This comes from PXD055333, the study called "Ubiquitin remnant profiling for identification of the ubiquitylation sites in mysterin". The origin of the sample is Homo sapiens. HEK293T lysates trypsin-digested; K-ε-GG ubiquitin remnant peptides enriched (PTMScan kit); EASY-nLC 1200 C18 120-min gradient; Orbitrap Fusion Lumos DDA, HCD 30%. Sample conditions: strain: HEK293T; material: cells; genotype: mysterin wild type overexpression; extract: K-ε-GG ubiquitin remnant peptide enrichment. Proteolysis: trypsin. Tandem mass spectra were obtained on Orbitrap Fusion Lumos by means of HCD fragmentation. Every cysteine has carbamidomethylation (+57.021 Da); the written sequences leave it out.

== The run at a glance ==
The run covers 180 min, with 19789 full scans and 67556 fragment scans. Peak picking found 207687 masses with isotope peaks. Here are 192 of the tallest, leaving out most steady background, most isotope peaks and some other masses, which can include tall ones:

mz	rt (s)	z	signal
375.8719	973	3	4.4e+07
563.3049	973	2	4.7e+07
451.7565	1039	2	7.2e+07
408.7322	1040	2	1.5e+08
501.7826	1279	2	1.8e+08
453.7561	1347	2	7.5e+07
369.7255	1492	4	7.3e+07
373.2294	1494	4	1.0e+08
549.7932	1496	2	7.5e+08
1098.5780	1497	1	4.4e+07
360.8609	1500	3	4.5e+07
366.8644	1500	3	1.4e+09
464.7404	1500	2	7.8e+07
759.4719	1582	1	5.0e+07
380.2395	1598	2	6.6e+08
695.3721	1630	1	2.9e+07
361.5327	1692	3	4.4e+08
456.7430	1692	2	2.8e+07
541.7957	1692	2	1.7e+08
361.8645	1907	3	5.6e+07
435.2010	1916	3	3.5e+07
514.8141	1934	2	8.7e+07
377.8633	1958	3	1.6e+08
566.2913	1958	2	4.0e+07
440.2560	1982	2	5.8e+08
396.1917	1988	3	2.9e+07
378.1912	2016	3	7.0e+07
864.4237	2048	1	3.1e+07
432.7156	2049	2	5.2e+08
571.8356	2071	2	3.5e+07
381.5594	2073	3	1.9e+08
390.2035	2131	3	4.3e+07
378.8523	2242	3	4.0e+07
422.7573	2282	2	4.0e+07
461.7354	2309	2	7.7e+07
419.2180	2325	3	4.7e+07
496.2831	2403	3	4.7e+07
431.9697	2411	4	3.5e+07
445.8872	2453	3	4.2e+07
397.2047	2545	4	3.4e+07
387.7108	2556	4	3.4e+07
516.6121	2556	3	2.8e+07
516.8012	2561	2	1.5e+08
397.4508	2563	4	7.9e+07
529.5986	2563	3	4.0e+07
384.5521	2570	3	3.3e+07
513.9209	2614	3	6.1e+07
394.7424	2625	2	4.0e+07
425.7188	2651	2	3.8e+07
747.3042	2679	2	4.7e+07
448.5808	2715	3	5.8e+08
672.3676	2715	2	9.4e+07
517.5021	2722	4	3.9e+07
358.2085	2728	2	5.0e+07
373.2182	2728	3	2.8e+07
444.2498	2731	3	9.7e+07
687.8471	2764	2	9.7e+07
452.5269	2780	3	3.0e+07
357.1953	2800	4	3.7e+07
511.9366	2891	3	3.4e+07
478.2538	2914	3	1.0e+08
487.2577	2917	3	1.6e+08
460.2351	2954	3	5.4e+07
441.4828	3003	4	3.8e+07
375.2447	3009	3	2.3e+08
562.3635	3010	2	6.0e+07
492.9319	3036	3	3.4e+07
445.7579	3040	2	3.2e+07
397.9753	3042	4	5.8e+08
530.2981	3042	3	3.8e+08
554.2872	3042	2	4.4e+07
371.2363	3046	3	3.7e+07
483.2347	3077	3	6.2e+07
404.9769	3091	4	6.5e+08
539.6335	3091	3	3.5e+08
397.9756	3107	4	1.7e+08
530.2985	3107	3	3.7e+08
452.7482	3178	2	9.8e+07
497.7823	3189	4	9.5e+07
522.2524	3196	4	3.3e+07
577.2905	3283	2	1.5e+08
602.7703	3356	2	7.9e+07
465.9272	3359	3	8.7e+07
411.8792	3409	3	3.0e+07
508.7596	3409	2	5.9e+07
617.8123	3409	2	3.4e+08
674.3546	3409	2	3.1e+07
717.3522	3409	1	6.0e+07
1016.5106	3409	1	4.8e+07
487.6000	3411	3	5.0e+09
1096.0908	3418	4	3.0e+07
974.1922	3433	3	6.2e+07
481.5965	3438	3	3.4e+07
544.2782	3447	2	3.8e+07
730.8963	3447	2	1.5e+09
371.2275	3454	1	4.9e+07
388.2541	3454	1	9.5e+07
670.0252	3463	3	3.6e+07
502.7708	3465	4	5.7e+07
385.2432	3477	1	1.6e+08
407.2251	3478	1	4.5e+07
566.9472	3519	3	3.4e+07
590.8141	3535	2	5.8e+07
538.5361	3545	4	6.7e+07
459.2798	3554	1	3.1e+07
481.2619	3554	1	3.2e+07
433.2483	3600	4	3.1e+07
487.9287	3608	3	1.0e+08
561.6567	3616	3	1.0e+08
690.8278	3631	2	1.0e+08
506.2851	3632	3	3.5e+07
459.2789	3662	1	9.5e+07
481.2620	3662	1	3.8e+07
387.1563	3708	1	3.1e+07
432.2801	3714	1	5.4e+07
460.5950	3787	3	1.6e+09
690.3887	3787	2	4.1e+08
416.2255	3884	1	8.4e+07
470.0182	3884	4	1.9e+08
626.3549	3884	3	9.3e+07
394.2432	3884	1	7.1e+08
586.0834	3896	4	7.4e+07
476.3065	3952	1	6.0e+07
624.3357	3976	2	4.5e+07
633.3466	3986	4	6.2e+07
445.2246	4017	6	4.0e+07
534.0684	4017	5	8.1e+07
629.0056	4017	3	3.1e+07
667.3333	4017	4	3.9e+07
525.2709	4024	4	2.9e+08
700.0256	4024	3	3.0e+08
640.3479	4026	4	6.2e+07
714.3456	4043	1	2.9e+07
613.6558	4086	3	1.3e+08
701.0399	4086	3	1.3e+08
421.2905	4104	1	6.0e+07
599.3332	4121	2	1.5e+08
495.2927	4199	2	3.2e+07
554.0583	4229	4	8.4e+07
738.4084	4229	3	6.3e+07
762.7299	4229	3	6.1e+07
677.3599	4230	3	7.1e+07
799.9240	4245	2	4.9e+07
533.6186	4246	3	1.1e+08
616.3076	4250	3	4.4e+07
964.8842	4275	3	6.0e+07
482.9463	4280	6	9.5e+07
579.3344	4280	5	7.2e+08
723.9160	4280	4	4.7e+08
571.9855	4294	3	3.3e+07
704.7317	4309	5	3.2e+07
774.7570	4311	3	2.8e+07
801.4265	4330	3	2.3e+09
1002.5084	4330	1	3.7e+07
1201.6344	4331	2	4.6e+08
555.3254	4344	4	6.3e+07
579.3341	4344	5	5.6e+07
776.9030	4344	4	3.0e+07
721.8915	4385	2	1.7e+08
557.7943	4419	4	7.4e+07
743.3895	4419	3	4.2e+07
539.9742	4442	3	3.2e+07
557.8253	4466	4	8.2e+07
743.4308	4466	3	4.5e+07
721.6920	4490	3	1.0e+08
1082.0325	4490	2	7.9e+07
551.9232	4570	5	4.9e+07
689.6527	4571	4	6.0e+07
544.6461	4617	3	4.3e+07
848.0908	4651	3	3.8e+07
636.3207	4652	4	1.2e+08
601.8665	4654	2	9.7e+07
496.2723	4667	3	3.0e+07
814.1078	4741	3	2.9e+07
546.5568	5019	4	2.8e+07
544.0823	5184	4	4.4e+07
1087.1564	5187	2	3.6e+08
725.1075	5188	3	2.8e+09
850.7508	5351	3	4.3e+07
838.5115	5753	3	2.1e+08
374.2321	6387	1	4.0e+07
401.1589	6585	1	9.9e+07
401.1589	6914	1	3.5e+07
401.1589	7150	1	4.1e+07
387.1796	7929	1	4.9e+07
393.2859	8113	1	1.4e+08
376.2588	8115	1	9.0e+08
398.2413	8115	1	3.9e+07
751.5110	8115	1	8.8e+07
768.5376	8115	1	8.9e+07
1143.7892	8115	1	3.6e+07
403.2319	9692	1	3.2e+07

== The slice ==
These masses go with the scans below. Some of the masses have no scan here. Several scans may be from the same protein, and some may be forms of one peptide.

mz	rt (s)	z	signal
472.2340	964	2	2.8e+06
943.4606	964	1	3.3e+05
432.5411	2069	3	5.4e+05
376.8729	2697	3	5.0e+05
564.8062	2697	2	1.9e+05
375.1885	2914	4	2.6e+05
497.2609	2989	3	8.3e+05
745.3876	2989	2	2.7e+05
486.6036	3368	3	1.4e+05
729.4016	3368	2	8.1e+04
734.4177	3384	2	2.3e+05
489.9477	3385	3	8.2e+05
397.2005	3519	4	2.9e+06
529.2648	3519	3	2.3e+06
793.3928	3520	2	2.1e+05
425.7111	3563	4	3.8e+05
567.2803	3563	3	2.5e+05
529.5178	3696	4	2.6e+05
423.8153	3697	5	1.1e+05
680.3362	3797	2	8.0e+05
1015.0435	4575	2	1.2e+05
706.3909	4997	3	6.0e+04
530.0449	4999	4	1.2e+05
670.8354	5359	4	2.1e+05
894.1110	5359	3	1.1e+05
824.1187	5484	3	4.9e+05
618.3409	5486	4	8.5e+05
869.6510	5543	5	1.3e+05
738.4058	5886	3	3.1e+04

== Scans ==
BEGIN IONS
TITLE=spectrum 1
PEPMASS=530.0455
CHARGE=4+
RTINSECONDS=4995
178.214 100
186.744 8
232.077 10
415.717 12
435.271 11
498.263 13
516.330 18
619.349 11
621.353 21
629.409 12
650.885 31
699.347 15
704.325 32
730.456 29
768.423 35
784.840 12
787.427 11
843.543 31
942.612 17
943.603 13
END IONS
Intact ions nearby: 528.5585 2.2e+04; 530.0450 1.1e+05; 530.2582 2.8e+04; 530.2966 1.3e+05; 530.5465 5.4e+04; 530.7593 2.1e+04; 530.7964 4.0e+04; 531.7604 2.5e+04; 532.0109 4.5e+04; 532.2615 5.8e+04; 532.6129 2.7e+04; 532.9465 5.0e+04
Fragment matches:
- 704.325: b5
- 843.543: y7
- 650.885: y11++
- 730.456: y6
- 516.330: y4
- 942.612: y8
- 629.409: y5
- 232.077: AC internal
Possible peptides: {"MK(+114.04)VACITEQVLTLVNKR": "99%"}

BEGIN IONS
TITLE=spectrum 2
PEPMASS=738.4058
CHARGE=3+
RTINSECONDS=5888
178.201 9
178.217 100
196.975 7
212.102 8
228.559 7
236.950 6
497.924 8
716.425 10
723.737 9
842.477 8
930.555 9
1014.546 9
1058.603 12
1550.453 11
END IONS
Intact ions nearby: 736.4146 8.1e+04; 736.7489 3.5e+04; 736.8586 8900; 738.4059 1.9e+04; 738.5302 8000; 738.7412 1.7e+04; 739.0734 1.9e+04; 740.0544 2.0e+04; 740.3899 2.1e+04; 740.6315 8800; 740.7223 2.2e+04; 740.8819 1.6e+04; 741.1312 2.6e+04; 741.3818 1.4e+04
Fragment matches:
- 1058.603: y10
- 716.425: y7
- 930.555: y9
Possible peptides: {"ELAK(+114.04)VEEEIQTLSQVLAAK": "60%"}

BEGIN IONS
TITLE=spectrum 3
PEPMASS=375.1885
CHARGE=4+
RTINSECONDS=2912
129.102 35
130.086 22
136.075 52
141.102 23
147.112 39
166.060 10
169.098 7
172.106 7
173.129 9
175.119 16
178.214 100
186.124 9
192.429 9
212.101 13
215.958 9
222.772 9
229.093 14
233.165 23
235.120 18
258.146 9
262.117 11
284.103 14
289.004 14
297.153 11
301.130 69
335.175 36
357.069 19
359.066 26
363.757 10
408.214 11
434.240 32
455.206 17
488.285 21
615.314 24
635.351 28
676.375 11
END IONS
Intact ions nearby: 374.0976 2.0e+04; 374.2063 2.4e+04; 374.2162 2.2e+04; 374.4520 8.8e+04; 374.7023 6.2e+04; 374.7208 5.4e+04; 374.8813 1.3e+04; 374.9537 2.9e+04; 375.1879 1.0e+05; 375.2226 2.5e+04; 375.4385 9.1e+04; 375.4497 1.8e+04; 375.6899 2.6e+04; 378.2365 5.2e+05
Fragment matches:
- 301.130: b2
- 136.075: Y immonium
- 147.112: y1
- 335.175: y3
- 129.102: y1-H2O
- 434.240: y4
- 130.086: y1-NH3
- 455.206: b4
- 676.375: y5
Possible peptides: {"YHPGYFGK(+114.04)VGMK": "99%"}

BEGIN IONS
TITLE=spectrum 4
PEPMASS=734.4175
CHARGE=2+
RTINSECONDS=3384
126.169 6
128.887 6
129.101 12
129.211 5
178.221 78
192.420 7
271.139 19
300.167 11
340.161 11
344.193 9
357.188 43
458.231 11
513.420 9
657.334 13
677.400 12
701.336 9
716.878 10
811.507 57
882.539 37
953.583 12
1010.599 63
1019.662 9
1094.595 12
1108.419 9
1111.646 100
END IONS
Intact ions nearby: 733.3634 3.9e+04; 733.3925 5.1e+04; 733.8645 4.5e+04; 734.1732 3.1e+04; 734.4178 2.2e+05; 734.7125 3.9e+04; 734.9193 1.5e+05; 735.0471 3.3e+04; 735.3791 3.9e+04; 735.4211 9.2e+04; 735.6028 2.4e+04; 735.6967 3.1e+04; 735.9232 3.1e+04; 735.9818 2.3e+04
Fragment matches:
- 1111.646: y11
- 1010.599: y10
- 811.507: y7
- 357.188: b2
- 882.539: y8
- 657.334: b6
- 953.583: y9
- 677.400: y12++
- 340.161: b2-NH3
- 458.231: b3
- 344.193: K(+114.04)T internal
Possible peptides: {"NK(+114.04)TGAAPIIDVVR": "99%"}

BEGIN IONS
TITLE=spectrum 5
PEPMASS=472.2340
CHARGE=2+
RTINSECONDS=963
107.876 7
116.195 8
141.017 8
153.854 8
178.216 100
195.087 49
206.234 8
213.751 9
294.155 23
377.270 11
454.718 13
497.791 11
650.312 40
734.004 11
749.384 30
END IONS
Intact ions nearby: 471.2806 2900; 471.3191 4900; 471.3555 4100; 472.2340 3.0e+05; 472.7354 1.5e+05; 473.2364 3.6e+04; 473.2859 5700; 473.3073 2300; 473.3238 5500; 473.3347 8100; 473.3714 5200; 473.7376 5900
Fragment matches:
- 195.087: b2
- 650.312: y6
- 749.384: y7
- 294.155: b3
Possible peptides: {"GHVSHGHGR": "90%"}

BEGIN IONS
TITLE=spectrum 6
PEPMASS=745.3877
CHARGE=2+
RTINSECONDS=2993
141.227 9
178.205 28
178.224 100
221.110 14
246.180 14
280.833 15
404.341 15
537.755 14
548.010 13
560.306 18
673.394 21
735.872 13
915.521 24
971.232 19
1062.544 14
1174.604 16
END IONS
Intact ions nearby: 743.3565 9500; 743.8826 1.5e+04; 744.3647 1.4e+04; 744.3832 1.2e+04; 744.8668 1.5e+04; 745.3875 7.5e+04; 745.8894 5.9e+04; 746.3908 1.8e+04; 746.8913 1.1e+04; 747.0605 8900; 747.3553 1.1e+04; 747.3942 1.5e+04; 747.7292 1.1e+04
Fragment matches:
- 915.521: y7
- 673.394: y6
- 560.306: y5
- 1174.604: y9
- 246.180: y2
Possible peptides: {"VSEMQK(+114.04)LDAQVK": "90%"}

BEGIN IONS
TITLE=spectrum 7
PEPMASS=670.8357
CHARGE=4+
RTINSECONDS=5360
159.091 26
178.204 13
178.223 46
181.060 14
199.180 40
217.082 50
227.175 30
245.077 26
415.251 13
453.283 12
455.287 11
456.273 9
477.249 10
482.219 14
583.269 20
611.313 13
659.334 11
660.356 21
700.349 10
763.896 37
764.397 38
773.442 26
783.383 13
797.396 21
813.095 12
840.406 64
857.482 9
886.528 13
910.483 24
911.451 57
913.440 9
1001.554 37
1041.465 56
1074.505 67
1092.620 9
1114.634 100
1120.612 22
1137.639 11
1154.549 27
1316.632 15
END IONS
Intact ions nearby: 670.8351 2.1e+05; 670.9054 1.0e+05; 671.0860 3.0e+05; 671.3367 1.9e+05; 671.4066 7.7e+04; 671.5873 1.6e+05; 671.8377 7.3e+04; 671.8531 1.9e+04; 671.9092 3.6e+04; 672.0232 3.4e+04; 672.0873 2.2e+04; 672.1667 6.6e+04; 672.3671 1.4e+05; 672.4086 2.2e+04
Fragment matches:
- 1074.505: y9
- 840.406: y7
- 911.451: y8
- 1041.465: b8
- 217.082: a2
- 764.397: y12++ M+1
- 763.896: y12++
- 1154.549: b9
- 159.091: W immonium
- 245.077: b2
- 797.396: b6
- 583.269: y4
- 482.219: y3
- 783.383: y6
- 453.283: PIK(+114.04) internal
- 477.249: y11+++
- 700.349: b5
- 456.273: WLR internal
Possible peptides: {"DEWLRPEDLPIK(+114.04)YAGLSTCFR": "99%"}

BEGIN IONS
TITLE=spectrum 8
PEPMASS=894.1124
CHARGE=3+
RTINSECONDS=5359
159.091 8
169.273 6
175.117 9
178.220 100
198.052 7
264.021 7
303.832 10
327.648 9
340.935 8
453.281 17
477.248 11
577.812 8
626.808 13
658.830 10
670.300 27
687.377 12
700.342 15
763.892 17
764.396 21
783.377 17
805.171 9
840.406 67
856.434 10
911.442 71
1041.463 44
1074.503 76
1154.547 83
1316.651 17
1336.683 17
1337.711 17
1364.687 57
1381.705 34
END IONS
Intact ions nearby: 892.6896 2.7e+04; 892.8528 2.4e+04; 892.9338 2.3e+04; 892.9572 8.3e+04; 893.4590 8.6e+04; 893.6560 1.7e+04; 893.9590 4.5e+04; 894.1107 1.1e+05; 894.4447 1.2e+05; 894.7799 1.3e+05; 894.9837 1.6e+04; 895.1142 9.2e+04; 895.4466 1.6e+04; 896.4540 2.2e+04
Same neutral mass as scan 7, in a different charge state and at about the same time. Shared peaks include scan 7's b5, b8, b9, y6, y7, y8, y9 and y12++.
Fragment matches:
- 1154.547: b9
- 1074.503: y9
- 911.442: y8
- 840.406: y7
- 1364.687: b11
- 1041.463: b8
- 670.300: y5
- 764.396: y12++ M+1
- 783.377: y6
- 453.281: PIK(+114.04) internal
- 1336.683: a11
- 1316.651: y10
- 763.892: y12++
- 700.342: b5
- 477.248: K(+114.04)YA internal
- 658.830: y10++
- 175.117: y1
- 159.091: W immonium
Possible peptides: {"DEWLRPEDLPIK(+114.04)YAGLSTCFR": "99%"}

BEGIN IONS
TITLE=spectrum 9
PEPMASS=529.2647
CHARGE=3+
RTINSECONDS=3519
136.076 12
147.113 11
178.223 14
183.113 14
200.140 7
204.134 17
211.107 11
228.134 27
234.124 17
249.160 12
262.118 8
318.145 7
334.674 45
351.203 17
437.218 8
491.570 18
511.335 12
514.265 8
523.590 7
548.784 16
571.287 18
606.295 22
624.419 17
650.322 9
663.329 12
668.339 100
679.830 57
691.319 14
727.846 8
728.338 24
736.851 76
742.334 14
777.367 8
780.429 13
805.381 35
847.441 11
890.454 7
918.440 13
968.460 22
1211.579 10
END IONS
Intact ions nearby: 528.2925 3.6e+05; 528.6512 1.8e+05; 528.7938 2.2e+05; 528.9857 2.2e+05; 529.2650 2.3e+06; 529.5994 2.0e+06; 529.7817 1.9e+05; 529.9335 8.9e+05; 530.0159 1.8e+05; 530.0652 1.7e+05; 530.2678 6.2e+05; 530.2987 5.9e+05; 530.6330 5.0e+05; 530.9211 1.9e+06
Fragment matches:
- 668.339: y6
- 736.851: y12++
- 679.830: y11++
- 334.674: y6++
- 228.134: b2
- 728.338: y12-NH3++
- 968.460: y8
- 606.295: y10++
- 491.570: y12+++
- 571.287: y5
- 234.124: NF-CO internal
- 351.203: y3
- 204.134: y2
- 548.784: y9++
- 918.440: b7
- 136.076: Y immonium
- 147.113: y1
- 211.107: b2-NH3
- 1211.579: y10
- 262.118: NF internal
- 514.265: y4
- 727.846: y12-H2O++
- 523.590: prec-NH3+++
- 200.140: a2
- 890.454: a7
- 318.145: PGY internal
Possible peptides: {"INFDKYHPGYFGK": "99%"}

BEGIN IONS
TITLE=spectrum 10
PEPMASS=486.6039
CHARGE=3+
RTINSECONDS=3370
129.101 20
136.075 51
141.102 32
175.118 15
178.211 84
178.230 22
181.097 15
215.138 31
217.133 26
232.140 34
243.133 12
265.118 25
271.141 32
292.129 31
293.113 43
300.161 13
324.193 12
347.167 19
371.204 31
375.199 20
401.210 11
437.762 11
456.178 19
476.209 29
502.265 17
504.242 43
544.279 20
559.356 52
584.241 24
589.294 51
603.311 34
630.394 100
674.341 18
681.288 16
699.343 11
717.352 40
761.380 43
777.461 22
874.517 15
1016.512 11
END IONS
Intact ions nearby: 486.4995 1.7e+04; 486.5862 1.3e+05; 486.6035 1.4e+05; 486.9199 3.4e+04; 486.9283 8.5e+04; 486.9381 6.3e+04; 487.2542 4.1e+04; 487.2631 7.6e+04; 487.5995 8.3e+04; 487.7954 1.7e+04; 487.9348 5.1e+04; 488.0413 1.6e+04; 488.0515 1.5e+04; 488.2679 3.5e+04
Fragment matches:
- 504.242: y4
- 761.380: y7
- 603.311: y5
- 215.138: a2
- 375.199: y3
- 674.341: y6
- 502.265: y8++
- 175.118: y1
- 243.133: b2
- 324.193: b3-H2O
Possible peptides: {"ELVLK(+114.04)SAVEAER": "99%"}

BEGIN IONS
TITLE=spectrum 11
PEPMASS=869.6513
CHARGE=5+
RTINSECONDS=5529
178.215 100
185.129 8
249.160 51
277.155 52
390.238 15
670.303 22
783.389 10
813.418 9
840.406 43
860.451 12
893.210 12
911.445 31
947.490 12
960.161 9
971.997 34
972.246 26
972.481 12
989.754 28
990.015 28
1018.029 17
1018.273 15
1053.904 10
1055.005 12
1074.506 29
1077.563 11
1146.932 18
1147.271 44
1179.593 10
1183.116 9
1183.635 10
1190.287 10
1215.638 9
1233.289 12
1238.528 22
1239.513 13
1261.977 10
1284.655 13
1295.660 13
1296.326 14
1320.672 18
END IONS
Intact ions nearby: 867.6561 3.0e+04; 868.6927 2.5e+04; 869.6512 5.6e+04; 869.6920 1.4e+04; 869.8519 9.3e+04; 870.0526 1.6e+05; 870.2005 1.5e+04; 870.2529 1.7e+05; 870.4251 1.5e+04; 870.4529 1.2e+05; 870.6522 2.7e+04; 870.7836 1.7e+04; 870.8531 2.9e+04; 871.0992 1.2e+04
Relative to scan 8, the neutral mass is about 1663.90 Da heavier. Shared peaks include scan 8's y5, y6, y7, y8 and y9.
Fragment matches:
- 277.155: b2
- 249.160: a2
- 1147.271: y28+++ M+1
- 840.406: y7
- 911.445: y8
- 1074.506: y9
- 670.303: y5
- 1146.932: y28+++
- 390.238: b3
- 1295.660: b22++
- 783.389: y6
Possible peptides: {"YLIATSEQPIAALHRDEWLRPEDLPIK(+114.04)YAGLSTCFR": "90%"}

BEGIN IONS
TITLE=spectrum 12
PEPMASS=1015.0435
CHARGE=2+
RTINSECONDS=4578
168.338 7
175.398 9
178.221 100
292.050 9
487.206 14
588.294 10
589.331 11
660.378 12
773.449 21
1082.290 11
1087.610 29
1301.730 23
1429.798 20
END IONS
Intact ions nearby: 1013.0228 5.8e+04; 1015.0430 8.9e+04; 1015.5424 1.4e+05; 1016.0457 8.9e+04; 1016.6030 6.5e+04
Fragment matches:
- 1087.610: y9
- 1301.730: y11
- 773.449: y6
- 1429.798: y12
- 487.206: b4
- 660.378: y5
- 589.331: y4
Possible peptides: {"VEEEIQTLSQVLAAK(+114.04)EK": "90%"}

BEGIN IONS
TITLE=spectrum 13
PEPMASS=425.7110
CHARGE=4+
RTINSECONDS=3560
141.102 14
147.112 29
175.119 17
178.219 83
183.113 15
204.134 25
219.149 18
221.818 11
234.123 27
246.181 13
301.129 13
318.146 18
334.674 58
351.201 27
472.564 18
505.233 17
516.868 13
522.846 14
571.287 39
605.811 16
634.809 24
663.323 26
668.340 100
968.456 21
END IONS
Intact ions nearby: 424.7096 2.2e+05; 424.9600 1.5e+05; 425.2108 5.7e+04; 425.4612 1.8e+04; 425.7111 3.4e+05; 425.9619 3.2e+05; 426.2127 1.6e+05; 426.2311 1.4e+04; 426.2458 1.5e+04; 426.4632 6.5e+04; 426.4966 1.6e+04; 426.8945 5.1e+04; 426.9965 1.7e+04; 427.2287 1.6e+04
Against scan 9, this peptide measures about 114.04 Da heavier. Shared peaks include scan 9's y1, y2, y3, y5, y6, y6++ and y8. Moved by the same mass, divided by the ion's charge: scan 9's y9++ to 605.811, y10++ to 663.323.
Fragment matches:
- 668.340: y6
- 334.674: y6++
- 571.287: y5
- 147.112: y1
- 351.201: y3
- 663.323: y10++
- 204.134: y2
- 968.456: y8
- 318.146: PGY internal
- 605.811: y9++
- 301.129: YH internal
Possible peptides: {"INFDK(+114.04)YHPGYFGK": "99%"}

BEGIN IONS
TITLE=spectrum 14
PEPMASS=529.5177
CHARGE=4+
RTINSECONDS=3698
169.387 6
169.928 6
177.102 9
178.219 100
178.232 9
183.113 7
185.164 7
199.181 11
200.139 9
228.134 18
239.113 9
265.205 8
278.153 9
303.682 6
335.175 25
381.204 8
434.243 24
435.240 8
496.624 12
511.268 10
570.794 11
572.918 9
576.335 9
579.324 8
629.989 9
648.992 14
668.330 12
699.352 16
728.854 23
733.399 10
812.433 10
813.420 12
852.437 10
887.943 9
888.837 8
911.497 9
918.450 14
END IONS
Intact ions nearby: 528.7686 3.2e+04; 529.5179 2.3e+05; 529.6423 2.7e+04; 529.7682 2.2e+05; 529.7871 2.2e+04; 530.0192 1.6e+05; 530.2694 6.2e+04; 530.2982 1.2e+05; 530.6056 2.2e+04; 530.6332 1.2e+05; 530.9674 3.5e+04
Against scan 3, this peptide measures about 617.32 Da heavier. Shared peaks include that scan's y3 and y4. Moved by the same mass: that scan's b2 to 918.450 (b7 here).
Fragment matches:
- 335.175: y3
- 434.243: y4
- 228.134: b2
- 918.450: b7
- 813.420: y13++
- 733.399: y6
- 200.139: a2
- 278.153: y2
- 629.989: y15+++
Possible peptides: {"INFDKYHPGYFGK(+114.04)VGMK": "90%"}

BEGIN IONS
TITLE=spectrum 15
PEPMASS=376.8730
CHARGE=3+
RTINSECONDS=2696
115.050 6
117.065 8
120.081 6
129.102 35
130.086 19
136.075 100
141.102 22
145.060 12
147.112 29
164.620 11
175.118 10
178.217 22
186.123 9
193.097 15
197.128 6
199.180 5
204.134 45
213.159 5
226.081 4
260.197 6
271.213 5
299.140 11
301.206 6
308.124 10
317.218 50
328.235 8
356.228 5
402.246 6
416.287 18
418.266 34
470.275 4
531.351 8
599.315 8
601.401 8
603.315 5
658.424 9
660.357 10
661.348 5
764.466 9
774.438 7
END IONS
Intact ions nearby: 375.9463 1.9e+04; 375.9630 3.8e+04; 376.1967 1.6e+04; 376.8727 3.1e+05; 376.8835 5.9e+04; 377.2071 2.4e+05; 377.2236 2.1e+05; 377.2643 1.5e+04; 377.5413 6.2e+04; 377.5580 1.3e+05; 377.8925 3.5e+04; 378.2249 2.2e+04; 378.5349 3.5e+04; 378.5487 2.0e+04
Fragment matches:
- 136.075: Y immonium
- 317.218: y3
- 204.134: y2
- 129.102: y1-H2O
- 147.112: y1
- 130.086: y1-NH3
- 416.287: y4
- 145.060: b2
- 308.124: b3
- 186.123: y2-H2O
- 658.424: y5
- 117.065: a2
- 213.159: VL internal
Possible peptides: {"SGYYK(+114.04)VLGK": "99%"}

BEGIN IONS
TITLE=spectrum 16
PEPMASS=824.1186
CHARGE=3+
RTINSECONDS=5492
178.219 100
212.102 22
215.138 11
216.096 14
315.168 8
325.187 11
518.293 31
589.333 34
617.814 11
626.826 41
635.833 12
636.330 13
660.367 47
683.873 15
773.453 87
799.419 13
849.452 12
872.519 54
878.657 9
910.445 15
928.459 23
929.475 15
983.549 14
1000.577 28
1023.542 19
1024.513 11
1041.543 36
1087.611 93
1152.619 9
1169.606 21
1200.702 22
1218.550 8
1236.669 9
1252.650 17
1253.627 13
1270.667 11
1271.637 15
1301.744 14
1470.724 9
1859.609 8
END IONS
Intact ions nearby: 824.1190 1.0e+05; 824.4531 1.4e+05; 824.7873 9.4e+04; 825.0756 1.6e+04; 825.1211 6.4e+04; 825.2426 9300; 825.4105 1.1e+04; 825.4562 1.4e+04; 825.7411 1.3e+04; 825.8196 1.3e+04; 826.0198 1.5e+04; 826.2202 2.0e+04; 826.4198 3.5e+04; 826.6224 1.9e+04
Relative to scan 12, the neutral mass is about 441.26 Da heavier. Shared peaks include that scan's y4, y5, y6, y9 and y11. Shifted by that mass: that scan's b4 to 928.459 (b8 here).
Fragment matches:
- 1087.611: y9
- 773.453: y6
- 872.519: y7
- 660.367: y5
- 626.826: b11-H2O++
- 1041.543: b9
- 589.333: y4
- 518.293: y3
- 1000.577: y8
- 928.459: b8
- 1200.702: y10
- 1169.606: b10
- 1023.542: b9-H2O
- 1252.650: b11-H2O
- 910.445: b8-H2O
- 216.096: SQ internal
- 1301.744: y11
- 983.549: y8-NH3
- 1253.627: b11-NH3
- 636.330: b11++ M+1
- 799.419: b7
- 635.833: b11++
- 849.452: b15++
- 215.138: a2
- 1024.513: b9-NH3
- 315.168: SQV internal
Possible peptides: {"ELAKVEEEIQTLSQVLAAK(+114.04)EK": "99%"}

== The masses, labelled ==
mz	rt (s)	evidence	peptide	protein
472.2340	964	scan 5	GHVSHGHGR	RPL27A
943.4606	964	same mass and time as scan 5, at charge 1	GHVSHGHGR	RPL27A
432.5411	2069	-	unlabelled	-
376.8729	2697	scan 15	SGYYK(+114.04)VLGK	RPL27A
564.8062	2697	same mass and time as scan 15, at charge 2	SGYYK(+114.04)VLGK	RPL27A
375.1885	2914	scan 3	YHPGYFGK(+114.04)VGMK	RPL27A
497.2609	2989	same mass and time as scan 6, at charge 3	VSEMQK(+114.04)LDAQVK	RPN1
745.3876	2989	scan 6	VSEMQK(+114.04)LDAQVK	RPN1
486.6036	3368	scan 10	ELVLK(+114.04)SAVEAER	RPN1
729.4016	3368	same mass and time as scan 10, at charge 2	ELVLK(+114.04)SAVEAER	RPN1
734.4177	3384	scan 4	NK(+114.04)TGAAPIIDVVR	RPL27A
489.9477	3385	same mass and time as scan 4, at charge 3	NK(+114.04)TGAAPIIDVVR	RPL27A
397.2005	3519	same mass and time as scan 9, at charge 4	INFDKYHPGYFGK	RPL27A
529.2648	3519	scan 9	INFDKYHPGYFGK	RPL27A
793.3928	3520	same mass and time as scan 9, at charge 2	INFDKYHPGYFGK	RPL27A
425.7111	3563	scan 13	INFDK(+114.04)YHPGYFGK	RPL27A
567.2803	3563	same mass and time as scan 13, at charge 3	INFDK(+114.04)YHPGYFGK	RPL27A
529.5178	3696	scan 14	INFDKYHPGYFGK(+114.04)VGMK	RPL27A
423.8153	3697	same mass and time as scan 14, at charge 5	INFDKYHPGYFGK(+114.04)VGMK	RPL27A
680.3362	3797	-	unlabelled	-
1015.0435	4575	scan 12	VEEEIQTLSQVLAAK(+114.04)EK	TPD52
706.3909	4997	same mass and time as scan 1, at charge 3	MK(+114.04)VACITEQVLTLVNKR	RPN1
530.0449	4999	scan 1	MK(+114.04)VACITEQVLTLVNKR	RPN1
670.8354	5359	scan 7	DEWLRPEDLPIK(+114.04)YAGLSTCFR	SARS1
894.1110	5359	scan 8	DEWLRPEDLPIK(+114.04)YAGLSTCFR	SARS1
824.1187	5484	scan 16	ELAKVEEEIQTLSQVLAAK(+114.04)EK	TPD52
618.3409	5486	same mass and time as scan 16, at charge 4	ELAKVEEEIQTLSQVLAAK(+114.04)EK	TPD52
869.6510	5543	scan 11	YLIATSEQPIAALHRDEWLRPEDLPIK(+114.04)YAGLSTCFR	SARS1
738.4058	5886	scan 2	ELAK(+114.04)VEEEIQTLSQVLAAK (uncertain)	TPD52, if the peptide is right

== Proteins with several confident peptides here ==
- Scans 1, 6 and 10: 3 peptides of Dolichyl-diphosphooligosaccharide--protein glycosyltransferase subunit 1 (RPN1, P04843). These scans cover residues 473-489 and 548-571 of its 607 residues.
- Scans 3, 4, 5, 9, 13, 14 and 15: 6 peptides of Large ribosomal subunit protein uL15 (RPL27A, P46776). These scans cover residues 13-21, 43-59 and 93-114 of its 148 residues.
- Scans 7, 8 and 11: 2 peptides of Serine--tRNA ligase, cytoplasmic (SARS1, P49591). These scans cover residues 267-302 of its 514 residues.
- Scans 12 and 16: 2 peptides of Tumor protein D52 (TPD52, P55327). These scans cover residues 82-102 of its 224 residues. Scan 2 may belong here too.